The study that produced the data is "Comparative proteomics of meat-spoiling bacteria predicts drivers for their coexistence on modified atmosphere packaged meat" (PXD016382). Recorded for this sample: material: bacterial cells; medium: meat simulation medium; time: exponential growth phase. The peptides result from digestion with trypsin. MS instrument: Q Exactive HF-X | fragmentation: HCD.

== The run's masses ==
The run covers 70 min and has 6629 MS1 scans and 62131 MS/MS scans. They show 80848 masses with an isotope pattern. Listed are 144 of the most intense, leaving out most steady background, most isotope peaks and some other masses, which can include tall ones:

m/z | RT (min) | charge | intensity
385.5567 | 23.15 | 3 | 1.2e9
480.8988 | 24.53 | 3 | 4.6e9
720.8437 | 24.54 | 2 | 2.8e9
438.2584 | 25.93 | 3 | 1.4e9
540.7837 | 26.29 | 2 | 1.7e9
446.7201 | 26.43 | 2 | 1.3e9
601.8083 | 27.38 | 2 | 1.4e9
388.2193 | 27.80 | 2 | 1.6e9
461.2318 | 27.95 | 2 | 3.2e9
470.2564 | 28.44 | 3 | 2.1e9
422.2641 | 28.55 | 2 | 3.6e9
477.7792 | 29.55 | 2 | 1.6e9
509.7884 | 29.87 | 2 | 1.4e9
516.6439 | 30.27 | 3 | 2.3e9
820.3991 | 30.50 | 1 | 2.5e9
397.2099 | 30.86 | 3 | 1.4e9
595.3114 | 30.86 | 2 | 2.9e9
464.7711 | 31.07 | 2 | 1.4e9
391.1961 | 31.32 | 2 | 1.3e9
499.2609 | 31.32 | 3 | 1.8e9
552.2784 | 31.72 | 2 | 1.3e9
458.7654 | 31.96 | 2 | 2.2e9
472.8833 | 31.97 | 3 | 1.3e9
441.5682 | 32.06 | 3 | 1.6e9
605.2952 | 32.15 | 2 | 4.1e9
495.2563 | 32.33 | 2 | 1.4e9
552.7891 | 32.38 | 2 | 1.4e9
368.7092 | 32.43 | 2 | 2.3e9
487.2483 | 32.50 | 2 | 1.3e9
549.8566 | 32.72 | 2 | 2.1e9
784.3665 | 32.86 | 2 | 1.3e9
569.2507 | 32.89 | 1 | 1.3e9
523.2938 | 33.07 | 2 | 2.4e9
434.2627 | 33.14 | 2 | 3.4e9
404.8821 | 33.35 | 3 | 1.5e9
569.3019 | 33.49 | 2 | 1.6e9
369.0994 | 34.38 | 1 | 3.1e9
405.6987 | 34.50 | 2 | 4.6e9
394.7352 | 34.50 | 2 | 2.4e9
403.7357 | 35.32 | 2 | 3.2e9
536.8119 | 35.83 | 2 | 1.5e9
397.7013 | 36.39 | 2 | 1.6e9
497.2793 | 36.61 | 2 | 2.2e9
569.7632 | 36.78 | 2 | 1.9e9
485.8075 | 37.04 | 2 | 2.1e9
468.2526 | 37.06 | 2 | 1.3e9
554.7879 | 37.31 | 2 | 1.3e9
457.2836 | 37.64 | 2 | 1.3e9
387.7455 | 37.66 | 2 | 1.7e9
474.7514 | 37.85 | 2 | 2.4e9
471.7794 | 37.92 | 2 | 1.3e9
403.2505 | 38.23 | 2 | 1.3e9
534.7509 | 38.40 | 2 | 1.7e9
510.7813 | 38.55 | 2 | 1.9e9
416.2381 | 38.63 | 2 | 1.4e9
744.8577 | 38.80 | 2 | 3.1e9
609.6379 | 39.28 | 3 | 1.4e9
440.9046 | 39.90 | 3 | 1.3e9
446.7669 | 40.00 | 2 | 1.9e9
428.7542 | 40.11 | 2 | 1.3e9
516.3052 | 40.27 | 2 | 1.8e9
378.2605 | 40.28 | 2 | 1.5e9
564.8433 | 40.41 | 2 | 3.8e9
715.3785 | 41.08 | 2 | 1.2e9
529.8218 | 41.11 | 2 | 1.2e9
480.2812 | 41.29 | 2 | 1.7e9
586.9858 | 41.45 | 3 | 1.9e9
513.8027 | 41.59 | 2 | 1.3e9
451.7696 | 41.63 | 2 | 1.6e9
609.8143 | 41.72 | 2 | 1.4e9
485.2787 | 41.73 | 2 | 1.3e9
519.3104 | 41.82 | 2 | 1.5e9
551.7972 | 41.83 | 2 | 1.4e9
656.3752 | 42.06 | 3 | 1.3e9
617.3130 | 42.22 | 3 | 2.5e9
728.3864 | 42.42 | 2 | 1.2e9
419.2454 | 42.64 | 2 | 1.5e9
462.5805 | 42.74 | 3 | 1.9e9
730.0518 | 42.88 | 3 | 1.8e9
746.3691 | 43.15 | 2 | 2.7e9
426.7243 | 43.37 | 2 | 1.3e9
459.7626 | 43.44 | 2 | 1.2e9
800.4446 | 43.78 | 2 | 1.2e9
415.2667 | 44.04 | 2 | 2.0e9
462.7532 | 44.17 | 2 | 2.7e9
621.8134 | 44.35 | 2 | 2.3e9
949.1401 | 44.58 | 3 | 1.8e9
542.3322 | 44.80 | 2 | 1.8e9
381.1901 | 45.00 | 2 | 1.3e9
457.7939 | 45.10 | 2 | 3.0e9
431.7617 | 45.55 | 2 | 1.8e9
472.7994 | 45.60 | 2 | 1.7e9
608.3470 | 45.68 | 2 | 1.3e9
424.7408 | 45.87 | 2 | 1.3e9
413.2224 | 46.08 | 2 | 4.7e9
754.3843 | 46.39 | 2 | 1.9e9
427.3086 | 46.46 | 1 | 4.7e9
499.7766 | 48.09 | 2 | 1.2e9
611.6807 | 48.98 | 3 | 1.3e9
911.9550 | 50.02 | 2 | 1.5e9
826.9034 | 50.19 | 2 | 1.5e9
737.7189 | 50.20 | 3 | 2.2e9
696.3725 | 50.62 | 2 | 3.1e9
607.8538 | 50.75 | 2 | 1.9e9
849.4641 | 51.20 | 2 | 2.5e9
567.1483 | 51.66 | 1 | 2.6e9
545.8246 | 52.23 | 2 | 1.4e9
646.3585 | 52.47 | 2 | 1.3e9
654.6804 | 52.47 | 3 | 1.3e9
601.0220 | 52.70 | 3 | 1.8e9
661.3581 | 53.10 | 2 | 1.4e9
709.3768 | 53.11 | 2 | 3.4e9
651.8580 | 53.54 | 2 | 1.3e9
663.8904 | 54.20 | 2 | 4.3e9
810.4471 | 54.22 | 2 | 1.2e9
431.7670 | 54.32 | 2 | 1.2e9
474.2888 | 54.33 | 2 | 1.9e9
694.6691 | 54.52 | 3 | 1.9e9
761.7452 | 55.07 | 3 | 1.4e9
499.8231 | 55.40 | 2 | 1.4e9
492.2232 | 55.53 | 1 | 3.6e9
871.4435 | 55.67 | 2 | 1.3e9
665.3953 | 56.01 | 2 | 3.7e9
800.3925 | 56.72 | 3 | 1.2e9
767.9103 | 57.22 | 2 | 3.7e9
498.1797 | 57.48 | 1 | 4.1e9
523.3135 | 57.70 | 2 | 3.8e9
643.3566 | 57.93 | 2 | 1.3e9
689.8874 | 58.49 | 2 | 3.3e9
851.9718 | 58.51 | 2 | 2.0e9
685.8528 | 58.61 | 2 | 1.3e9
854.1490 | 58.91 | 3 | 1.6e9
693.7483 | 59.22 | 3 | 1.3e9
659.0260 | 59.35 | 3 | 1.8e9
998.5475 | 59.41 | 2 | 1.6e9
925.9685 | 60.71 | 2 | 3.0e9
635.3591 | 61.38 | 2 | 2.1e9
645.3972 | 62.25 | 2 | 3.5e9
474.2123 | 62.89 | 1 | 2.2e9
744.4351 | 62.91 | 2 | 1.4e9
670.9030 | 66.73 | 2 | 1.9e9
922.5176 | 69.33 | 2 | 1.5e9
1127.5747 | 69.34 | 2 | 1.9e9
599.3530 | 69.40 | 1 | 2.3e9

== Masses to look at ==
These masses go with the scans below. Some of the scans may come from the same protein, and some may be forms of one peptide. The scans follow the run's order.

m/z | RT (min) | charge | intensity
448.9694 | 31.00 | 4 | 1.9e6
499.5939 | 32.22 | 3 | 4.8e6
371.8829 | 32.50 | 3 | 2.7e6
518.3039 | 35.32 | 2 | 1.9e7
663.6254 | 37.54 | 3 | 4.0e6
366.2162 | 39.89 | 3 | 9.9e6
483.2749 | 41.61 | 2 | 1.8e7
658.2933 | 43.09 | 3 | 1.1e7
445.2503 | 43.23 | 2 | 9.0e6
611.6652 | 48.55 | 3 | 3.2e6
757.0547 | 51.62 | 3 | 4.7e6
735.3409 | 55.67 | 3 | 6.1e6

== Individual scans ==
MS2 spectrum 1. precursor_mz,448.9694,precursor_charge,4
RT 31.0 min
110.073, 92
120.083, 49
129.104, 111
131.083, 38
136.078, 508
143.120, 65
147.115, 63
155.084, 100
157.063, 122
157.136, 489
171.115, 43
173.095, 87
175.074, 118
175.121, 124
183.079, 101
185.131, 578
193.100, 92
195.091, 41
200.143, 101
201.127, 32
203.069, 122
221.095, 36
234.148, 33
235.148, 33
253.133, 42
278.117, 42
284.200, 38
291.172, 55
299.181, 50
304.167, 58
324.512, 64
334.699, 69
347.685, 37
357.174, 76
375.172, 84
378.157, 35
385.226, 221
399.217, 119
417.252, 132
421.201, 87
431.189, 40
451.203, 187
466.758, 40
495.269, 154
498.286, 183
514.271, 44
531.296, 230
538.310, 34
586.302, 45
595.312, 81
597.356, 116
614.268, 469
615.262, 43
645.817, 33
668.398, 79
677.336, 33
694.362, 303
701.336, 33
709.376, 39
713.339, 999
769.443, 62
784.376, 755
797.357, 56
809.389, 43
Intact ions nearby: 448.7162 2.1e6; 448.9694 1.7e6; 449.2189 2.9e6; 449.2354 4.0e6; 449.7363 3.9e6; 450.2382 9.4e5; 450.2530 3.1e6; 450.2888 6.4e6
Best hit: NIM[Oxidation]QDTHDINEYRK (90%)
Source protein: Amino acid ABC transporter ATP-binding protein (RAK27_03910, A0AAW9JZP8)
Peak labels:
| m/z | ion |
|---|---|
| 110.073 | immonium H |
| 129.104 | y1-H2O |
| 136.078 | immonium Y |
| 147.115 | y1 |
| 200.143 | a2 |
| 375.172 | b3 |
| 645.817 | y10 2+ |
| 701.336 | y11-NH3 2+ |
| 709.376 | y5 |
Probably mixed in: IAVYC[Carbamidomethyl]GSK (2+, m/z 449.24): b2 185.131, y2 234.148, b3 284.200, y3 291.172, y4 451.203, y5 614.268, y6 713.339, y7 784.376

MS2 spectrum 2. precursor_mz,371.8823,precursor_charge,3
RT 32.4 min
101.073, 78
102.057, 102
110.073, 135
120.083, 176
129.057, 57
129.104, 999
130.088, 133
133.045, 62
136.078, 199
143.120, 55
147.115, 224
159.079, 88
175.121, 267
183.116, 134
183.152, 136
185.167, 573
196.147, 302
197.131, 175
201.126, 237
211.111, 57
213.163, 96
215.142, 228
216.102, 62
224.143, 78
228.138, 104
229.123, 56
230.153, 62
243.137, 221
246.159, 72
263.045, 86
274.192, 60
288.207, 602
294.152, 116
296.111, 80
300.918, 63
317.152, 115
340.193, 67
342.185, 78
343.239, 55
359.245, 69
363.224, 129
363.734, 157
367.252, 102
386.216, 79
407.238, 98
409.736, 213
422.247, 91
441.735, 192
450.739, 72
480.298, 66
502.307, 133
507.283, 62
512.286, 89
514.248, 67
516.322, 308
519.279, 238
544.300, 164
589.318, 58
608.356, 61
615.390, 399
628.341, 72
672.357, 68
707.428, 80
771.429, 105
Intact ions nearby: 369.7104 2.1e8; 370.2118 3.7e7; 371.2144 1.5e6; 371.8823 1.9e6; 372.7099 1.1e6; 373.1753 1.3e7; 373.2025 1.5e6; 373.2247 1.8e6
Best hit: VIEVQHLM[Oxidation]K at M+1 (99%)
Source protein: Amino acid ABC transporter ATP-binding protein (RAK27_03910, A0AAW9JZP8)
Peak labels:
| m/z | ion |
|---|---|
| 101.073 | immonium Q |
| 102.057 | immonium E |
| 110.073 | immonium H |
| 129.104 | y1-H2O |
| 130.088 | y1-NH3 |
| 147.115 | y1 |
| 185.167 | a2 |
| 213.163 | b2 |
| 230.153 | y2-CH4SO |
| 294.152 | y2 |
| 343.239 | y3-CH4SO |
| 386.216 | y6 2+ |
| 407.238 | y3 |
| 441.735 | y7-H2O 2+ |
| 450.739 | y7 2+ |
| 480.298 | y4-CH4SO |
| 507.283 | y8 2+ |
| 544.300 | y4 |
| 608.356 | y5-CH4SO |
| 672.357 | y5 |
| 707.428 | y6-CH4SO |
| 771.429 | y6 |

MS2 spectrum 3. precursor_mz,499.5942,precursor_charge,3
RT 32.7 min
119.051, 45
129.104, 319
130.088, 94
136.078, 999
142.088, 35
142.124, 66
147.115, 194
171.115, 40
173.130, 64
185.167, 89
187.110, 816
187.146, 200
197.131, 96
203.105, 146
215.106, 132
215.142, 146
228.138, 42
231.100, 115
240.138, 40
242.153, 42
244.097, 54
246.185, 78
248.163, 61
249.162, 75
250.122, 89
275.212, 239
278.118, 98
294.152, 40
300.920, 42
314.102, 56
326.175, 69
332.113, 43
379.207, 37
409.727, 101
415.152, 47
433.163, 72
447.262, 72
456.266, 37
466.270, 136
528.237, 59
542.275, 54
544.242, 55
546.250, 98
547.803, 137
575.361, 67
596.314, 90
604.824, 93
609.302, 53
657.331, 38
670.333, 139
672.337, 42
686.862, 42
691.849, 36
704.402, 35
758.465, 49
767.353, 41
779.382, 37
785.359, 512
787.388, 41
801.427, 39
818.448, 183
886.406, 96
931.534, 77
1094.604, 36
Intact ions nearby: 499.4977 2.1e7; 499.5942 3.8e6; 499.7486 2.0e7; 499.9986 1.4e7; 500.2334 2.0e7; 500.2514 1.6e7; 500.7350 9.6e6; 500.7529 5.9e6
Best hit: unassigned

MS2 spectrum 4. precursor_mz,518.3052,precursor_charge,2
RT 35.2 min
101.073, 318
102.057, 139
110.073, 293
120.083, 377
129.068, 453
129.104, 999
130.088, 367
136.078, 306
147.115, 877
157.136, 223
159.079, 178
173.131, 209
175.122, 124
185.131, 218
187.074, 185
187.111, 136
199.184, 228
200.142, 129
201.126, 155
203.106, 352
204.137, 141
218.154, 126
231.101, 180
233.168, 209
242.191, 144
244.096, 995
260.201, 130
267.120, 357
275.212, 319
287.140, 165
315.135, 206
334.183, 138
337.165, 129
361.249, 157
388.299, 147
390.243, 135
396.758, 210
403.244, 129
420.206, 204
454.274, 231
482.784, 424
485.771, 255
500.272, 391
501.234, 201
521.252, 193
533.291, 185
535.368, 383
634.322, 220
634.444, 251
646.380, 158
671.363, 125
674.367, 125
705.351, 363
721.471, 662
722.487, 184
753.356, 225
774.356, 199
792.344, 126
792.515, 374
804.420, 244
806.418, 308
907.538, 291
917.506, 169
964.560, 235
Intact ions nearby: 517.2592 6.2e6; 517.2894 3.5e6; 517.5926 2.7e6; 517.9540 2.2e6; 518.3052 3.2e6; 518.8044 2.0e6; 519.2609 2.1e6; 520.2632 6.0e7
Best hit: AGDASVFLKK (99%)
Source protein: Ethanolamine ammonia-lyase large subunit (eutB, A0AAW9JR96)
Peak labels:
| m/z | ion |
|---|---|
| 101.073 | a2 |
| 120.083 | immonium F |
| 129.068 | b2 |
| 129.104 | y1-H2O |
| 130.088 | y1-NH3 |
| 147.115 | y1 |
| 244.096 | b3 |
| 275.212 | y2 |
| 287.140 | a4 |
| 315.135 | b4 |
| 334.183 | SVF internal |
| 388.299 | y3 |
| 396.758 | y7 2+ |
| 454.274 | y8 2+ |
| 482.784 | y9 2+ |
| 501.234 | b6 |
| 535.368 | y4 |
| 634.444 | y5 |
| 721.471 | y6 |
| 792.515 | y7 |
| 907.538 | y8 |
| 964.560 | y9 |

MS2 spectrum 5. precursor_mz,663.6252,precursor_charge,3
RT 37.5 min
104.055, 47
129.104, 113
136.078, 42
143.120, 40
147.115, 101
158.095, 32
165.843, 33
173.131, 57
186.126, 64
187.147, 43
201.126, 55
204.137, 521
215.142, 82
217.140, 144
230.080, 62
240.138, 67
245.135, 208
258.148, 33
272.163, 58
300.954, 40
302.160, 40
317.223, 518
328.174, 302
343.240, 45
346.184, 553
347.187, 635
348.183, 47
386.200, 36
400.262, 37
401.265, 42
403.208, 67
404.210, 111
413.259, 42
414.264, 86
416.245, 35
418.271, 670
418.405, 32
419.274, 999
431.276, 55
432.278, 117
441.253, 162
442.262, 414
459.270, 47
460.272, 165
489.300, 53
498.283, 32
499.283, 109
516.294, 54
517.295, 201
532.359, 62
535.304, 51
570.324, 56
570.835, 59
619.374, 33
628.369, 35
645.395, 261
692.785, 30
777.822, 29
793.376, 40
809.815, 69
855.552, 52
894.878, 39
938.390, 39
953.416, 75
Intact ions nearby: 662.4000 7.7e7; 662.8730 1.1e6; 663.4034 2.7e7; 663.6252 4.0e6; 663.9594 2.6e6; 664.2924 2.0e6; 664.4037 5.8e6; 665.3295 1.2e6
Best hit: LSGISM[Oxidation]GC[Carbamidomethyl]DVC[Carbamidomethyl]YTNHMK (90%)
Source protein: Ethanolamine ammonia-lyase large subunit (eutB, A0AAW9JR96)
Peak labels:
| m/z | ion |
|---|---|
| 104.055 | immonium M |
| 129.104 | y1-H2O |
| 136.078 | immonium Y |
| 147.115 | y1 |
| 173.131 | a2 |
| 201.126 | b2 |
| 240.138 | b3-H2O |
| 258.148 | b3 |
| 692.785 | y11 2+ |
| 777.822 | y13-CH4SO 2+ |
| 793.376 | y6 |
| 809.815 | y13 2+ |
| 894.878 | y15 2+ |
| 938.390 | y16 2+ |
| 953.416 | y7 |

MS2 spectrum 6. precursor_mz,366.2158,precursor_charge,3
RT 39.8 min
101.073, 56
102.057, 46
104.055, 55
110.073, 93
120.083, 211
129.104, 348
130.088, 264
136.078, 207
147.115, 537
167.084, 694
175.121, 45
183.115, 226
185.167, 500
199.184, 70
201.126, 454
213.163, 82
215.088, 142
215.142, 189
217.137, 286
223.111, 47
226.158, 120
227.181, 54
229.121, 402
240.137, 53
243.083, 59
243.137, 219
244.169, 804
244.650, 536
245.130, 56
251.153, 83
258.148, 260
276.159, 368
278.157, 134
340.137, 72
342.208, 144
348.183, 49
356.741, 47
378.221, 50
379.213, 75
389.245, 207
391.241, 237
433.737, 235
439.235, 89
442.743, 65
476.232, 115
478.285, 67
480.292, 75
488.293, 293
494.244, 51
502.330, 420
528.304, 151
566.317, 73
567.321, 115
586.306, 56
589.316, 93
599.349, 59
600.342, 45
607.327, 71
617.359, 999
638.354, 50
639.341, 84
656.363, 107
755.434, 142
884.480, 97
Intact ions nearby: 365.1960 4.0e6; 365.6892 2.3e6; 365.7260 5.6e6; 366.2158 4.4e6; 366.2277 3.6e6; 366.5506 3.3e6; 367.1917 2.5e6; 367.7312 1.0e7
Best hit: VIEVQHLMK (99%)
Source protein: Amino acid ABC transporter ATP-binding protein (RAK27_03910, A0AAW9JZP8)
Peak labels:
| m/z | ion |
|---|---|
| 101.073 | immonium Q |
| 102.057 | immonium E |
| 104.055 | immonium M |
| 110.073 | immonium H |
| 129.104 | y1-H2O |
| 130.088 | y1-NH3 |
| 147.115 | y1 |
| 185.167 | a2 |
| 213.163 | b2 |
| 278.157 | y2 |
| 342.208 | b3 |
| 378.221 | y6 2+ |
| 379.213 | QHL internal |
| 391.241 | y3 |
| 433.737 | y7-H2O 2+ |
| 442.743 | y7 2+ |
| 478.285 | VQHL internal |
| 494.244 | EVQH internal |
| 528.304 | y4 |
| 639.341 | y5-NH3 |
| 656.363 | y5 |
| 755.434 | y6 |
| 884.480 | y7 |

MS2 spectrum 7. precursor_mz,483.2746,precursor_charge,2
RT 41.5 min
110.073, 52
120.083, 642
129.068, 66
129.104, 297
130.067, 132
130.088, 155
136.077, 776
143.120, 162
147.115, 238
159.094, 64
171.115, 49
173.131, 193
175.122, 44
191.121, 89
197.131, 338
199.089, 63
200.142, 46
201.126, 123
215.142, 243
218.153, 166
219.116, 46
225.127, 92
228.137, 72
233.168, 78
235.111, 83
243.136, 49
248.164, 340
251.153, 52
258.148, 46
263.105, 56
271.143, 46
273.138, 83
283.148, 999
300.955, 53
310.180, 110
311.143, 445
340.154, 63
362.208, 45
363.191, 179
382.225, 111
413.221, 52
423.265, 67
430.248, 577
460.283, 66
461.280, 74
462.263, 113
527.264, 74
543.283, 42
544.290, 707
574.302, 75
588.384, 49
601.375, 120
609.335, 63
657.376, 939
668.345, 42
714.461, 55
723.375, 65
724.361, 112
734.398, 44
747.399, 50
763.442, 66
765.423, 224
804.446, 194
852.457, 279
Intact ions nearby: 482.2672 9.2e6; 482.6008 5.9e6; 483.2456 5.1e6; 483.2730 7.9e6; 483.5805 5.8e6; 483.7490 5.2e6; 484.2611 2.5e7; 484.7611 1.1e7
Best hit: LSGGDILYK (99%)
Source protein: Amino acid ABC transporter ATP-binding protein (RAK27_03910, A0AAW9JZP8)
Peak labels:
| m/z | ion |
|---|---|
| 129.104 | y1-H2O |
| 130.088 | y1-NH3 |
| 136.077 | immonium Y |
| 147.115 | y1 |
| 173.131 | a2 |
| 201.126 | b2 |
| 258.148 | b3 |
| 310.180 | y2 |
| 423.265 | y3 |
| 543.283 | b6 |
| 765.423 | y7 |
| 852.457 | y8 |

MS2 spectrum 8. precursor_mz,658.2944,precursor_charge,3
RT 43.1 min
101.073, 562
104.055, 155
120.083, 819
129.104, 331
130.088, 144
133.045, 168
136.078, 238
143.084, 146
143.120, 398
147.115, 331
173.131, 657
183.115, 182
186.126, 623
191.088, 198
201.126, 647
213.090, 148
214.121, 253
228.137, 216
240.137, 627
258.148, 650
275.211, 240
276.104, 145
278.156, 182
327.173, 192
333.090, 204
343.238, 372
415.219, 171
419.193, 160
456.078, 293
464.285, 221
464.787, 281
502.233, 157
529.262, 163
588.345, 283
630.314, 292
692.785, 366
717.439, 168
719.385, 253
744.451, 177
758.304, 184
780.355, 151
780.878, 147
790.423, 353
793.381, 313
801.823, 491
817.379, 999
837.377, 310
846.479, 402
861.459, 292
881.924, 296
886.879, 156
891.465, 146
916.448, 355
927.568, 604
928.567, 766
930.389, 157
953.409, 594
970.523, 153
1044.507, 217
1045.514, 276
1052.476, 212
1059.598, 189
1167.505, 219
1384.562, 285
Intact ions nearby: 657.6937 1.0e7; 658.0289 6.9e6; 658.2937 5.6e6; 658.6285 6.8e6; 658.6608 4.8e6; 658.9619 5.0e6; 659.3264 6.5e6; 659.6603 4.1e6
Against scan 5, this peptide measures about 15.99 Da lighter. The peaks in common include that scan's b2, b3, y1, y6, y7 and y11 2+. Shifted by that mass, divided by the ion's charge: scan 5's y13 2+ to 801.823, y15 2+ to 886.879, y16 2+ to 930.389.
Best hit: LSGISMGC[Carbamidomethyl]DVC[Carbamidomethyl]YTNHMK (99%)
Source protein: Ethanolamine ammonia-lyase large subunit (eutB, A0AAW9JR96)
Peak labels:
| m/z | ion |
|---|---|
| 104.055 | immonium M |
| 129.104 | y1-H2O |
| 130.088 | y1-NH3 |
| 133.045 | immonium C(cam) |
| 136.078 | immonium Y |
| 147.115 | y1 |
| 173.131 | a2 |
| 183.115 | b2-H2O |
| 201.126 | b2 |
| 240.137 | b3-H2O |
| 258.148 | b3 |
| 276.104 | SMG internal |
| 278.156 | y2 |
| 333.090 | GC[Carbamidomethyl]D internal |
| 415.219 | y3 |
| 529.262 | y4 |
| 630.314 | y5 |
| 692.785 | y11 2+ |
| 758.304 | y12 2+ |
| 793.381 | y6 |
| 801.823 | y13 2+ |
| 886.879 | y15 2+ |
| 930.389 | y16 2+ |
| 953.409 | y7 |
| 1052.476 | y8 |
| 1167.505 | y9 |
| 1384.562 | y11 |
Probably mixed in: TREDISDVQPDLVLDKK (3+, m/z 657.69): y2 275.211, b4 502.233, b7 817.379, b8 916.448, y8 927.568, b9 1044.507

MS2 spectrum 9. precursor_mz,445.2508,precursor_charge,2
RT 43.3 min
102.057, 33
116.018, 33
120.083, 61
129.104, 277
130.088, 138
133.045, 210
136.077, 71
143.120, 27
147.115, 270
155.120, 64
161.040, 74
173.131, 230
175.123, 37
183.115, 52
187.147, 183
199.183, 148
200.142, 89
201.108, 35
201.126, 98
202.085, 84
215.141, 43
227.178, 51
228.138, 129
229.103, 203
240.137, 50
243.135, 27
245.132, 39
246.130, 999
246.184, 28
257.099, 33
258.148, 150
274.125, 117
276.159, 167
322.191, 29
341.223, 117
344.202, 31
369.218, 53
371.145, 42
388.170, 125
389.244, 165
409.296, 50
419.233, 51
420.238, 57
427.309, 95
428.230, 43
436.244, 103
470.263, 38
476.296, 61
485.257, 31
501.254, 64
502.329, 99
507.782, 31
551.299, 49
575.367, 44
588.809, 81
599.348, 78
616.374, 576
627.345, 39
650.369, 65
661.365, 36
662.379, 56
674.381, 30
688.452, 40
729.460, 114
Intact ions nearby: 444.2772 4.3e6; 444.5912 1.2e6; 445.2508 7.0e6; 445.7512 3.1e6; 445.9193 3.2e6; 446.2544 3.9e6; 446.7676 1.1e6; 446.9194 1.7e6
Best hit: C[Carbamidomethyl]INLLEK (99%)
Source protein: Amino acid ABC transporter ATP-binding protein (RAK27_03910, A0AAW9JZP8)
Peak labels:
| m/z | ion |
|---|---|
| 102.057 | immonium E |
| 129.104 | y1-H2O |
| 130.088 | y1-NH3 |
| 133.045 | a1 |
| 147.115 | y1 |
| 199.183 | LL-CO internal |
| 200.142 | IN-CO internal |
| 215.141 | LE-CO internal |
| 227.178 | LL internal |
| 228.138 | IN internal |
| 243.135 | LE internal |
| 246.130 | a2 |
| 258.148 | y2-H2O |
| 274.125 | b2 |
| 276.159 | y2 |
| 341.223 | INL internal |
| 371.145 | b3-NH3 |
| 388.170 | b3 |
| 389.244 | y3 |
| 436.244 | prec-H2O 2+ |
| 501.254 | b4 |
| 502.329 | y4 |
| 599.348 | y5-NH3 |
| 616.374 | y5 |
| 729.460 | y6 |

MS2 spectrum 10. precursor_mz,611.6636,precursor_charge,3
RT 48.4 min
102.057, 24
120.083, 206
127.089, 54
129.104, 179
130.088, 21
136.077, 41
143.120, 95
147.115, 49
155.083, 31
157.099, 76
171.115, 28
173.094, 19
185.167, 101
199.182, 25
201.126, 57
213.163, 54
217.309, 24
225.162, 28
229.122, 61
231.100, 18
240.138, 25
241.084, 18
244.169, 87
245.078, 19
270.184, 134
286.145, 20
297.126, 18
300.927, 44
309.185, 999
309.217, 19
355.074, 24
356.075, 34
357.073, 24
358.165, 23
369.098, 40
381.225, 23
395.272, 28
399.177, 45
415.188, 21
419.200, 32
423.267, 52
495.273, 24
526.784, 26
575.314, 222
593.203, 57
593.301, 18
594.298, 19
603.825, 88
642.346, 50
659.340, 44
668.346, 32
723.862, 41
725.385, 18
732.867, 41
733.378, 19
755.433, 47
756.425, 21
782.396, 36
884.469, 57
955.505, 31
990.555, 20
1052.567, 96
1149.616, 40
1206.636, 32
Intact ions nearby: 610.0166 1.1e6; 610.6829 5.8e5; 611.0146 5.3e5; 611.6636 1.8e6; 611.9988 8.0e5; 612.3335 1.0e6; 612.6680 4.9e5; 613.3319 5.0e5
Best hit: GVIVEEGPPAEIFNHPK (99%)
Source protein: Amino acid ABC transporter ATP-binding protein (RAK27_03910, A0AAW9JZP8)
Peak labels:
| m/z | ion |
|---|---|
| 102.057 | immonium E |
| 120.083 | immonium F |
| 127.089 | GP-CO internal |
| 129.104 | a2 |
| 130.088 | y1-NH3 |
| 147.115 | y1 |
| 155.083 | GP internal |
| 157.099 | b2 |
| 185.167 | VI-CO internal |
| 201.126 | VE-CO internal |
| 213.163 | VI internal |
| 229.122 | VE internal |
| 244.169 | y2 |
| 270.184 | b3 |
| 358.165 | VEE internal |
| 381.225 | y3 |
| 415.188 | VEEG internal |
| 495.273 | y4 |
| 526.784 | y9 2+ |
| 575.314 | y10 2+ |
| 603.825 | y11 2+ |
| 642.346 | y5 |
| 659.340 | y12-H2O 2+ |
| 668.346 | y12 2+ |
| 723.862 | y13-H2O 2+ |
| 732.867 | y13 2+ |
| 755.433 | y6 |
| 782.396 | y14 2+ |
| 884.469 | y7 |
| 955.505 | y8 |
| 1052.567 | y9 |
| 1149.616 | y10 |
| 1206.636 | y11 |

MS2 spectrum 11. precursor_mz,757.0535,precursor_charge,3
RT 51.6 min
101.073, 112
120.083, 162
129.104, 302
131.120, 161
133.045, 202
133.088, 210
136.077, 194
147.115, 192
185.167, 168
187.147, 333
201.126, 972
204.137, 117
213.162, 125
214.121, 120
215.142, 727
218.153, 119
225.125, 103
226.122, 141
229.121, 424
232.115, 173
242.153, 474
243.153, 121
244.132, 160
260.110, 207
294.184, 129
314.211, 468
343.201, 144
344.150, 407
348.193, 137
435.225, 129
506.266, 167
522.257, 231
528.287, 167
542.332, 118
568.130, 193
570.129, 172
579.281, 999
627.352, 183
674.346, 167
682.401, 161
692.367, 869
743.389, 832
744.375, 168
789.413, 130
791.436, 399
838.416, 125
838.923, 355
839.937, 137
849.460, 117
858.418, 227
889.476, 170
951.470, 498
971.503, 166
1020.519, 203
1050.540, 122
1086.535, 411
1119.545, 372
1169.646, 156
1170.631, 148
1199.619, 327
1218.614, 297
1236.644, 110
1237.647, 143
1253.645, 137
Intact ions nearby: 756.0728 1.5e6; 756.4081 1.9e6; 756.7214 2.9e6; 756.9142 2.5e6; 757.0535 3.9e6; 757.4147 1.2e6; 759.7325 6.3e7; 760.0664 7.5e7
Best hit: DIDFTVNKGEVVC[Carbamidomethyl]VIGSSGSGK at M+1 (99%)
Source protein: Amino acid ABC transporter ATP-binding protein (RAK27_03910, A0AAW9JZP8)
Peak labels:
| m/z | ion |
|---|---|
| 120.083 | immonium F |
| 129.104 | y1-H2O |
| 133.045 | immonium C(cam) |
| 147.115 | y1 |
| 185.167 | VI-CO internal |
| 201.126 | a2 |
| 204.137 | y2 |
| 213.162 | VI internal |
| 214.121 | VN internal |
| 229.121 | b2 |
| 232.115 | VC[Carbamidomethyl]-CO internal |
| 260.110 | VC[Carbamidomethyl] internal |
| 344.150 | b3 |
| 348.193 | y4 |
| 435.225 | y5 |
| 522.257 | y6 |
| 579.281 | y7 |
| 692.367 | y8 |
| 789.413 | y16 2+ |
| 791.436 | y9 |
| 889.476 | y18 2+ |
| 951.470 | y10 |
| 1020.519 | y20 2+ |
| 1050.540 | y11 |
| 1119.545 | b10 |
| 1218.614 | b11 |

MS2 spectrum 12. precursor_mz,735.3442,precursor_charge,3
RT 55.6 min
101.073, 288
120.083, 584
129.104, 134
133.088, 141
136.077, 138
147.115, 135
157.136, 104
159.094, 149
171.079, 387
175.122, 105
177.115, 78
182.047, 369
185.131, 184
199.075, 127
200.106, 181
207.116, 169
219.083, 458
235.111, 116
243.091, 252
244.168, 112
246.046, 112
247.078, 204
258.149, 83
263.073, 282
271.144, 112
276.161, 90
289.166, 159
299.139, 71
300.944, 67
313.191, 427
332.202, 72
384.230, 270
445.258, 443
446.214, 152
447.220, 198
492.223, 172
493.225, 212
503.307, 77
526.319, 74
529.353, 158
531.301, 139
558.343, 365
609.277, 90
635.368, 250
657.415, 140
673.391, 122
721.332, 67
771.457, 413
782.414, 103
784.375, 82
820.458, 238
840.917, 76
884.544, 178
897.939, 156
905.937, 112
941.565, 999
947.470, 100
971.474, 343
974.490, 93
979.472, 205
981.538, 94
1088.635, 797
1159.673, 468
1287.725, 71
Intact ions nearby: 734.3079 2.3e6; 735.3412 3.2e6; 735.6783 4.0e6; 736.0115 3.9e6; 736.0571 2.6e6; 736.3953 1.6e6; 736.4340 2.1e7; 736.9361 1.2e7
Best hit: DM[Oxidation]FNLRPTTEFDQWMEK (90%)
Source protein: Ethanolamine ammonia-lyase large subunit (eutB, A0AAW9JR96)
Peak labels:
| m/z | ion |
|---|---|
| 101.073 | immonium Q |
| 120.083 | immonium F |
| 129.104 | y1-H2O |
| 147.115 | y1 |
| 159.094 | immonium W |
| 199.075 | b2-CH4SO |
| 258.149 | y2-H2O |
| 263.073 | b2 |
| 276.161 | y2 |
| 492.223 | y7 2+ |
| 784.375 | y12 2+ |
| 840.917 | y13 2+ |
| 897.939 | y14 2+ |
| 971.474 | y15 2+ |
Probably mixed in: AYFLEHVNPNTVFFHTLR (3+, m/z 735.72): y1 175.122, b2 235.111, y4 526.319, y5 673.391, y6 820.458, b8 974.490

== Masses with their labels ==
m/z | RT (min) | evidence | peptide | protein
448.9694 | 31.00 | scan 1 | NIM[Oxidation]QDTHDINEYRK | Amino acid ABC transporter ATP-binding protein (A0AAW9JZP8)
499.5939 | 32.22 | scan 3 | no label | -
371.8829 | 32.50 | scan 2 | VIEVQHLM[Oxidation]K at M+1 | Amino acid ABC transporter ATP-binding protein (A0AAW9JZP8)
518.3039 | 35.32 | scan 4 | AGDASVFLKK | eutB
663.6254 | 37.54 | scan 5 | LSGISM[Oxidation]GC[Carbamidomethyl]DVC[Carbamidomethyl]YTNHMK | eutB
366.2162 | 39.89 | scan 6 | VIEVQHLMK | Amino acid ABC transporter ATP-binding protein (A0AAW9JZP8)
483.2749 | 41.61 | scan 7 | LSGGDILYK | Amino acid ABC transporter ATP-binding protein (A0AAW9JZP8)
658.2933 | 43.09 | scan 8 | LSGISMGC[Carbamidomethyl]DVC[Carbamidomethyl]YTNHMK | eutB
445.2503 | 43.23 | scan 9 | C[Carbamidomethyl]INLLEK | Amino acid ABC transporter ATP-binding protein (A0AAW9JZP8)
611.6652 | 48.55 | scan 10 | GVIVEEGPPAEIFNHPK | Amino acid ABC transporter ATP-binding protein (A0AAW9JZP8)
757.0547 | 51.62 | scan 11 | DIDFTVNKGEVVC[Carbamidomethyl]VIGSSGSGK at M+1 | Amino acid ABC transporter ATP-binding protein (A0AAW9JZP8)
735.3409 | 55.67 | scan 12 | DM[Oxidation]FNLRPTTEFDQWMEK | eutB

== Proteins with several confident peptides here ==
- Scans 1, 2, 6, 7, 9, 10 and 11: 6 peptides of Amino acid ABC transporter ATP-binding protein (RAK27_03910, A0AAW9JZP8). These scans cover residues 4-12, 22-43, 49-64, 67-80 and 215-231 of its 244 residues.
- Scans 4, 5, 8 and 12: 3 peptides of Ethanolamine ammonia-lyase large subunit (eutB, A0AAW9JR96). These scans cover residues 354-370, 417-433 and 446-455 of its 455 residues.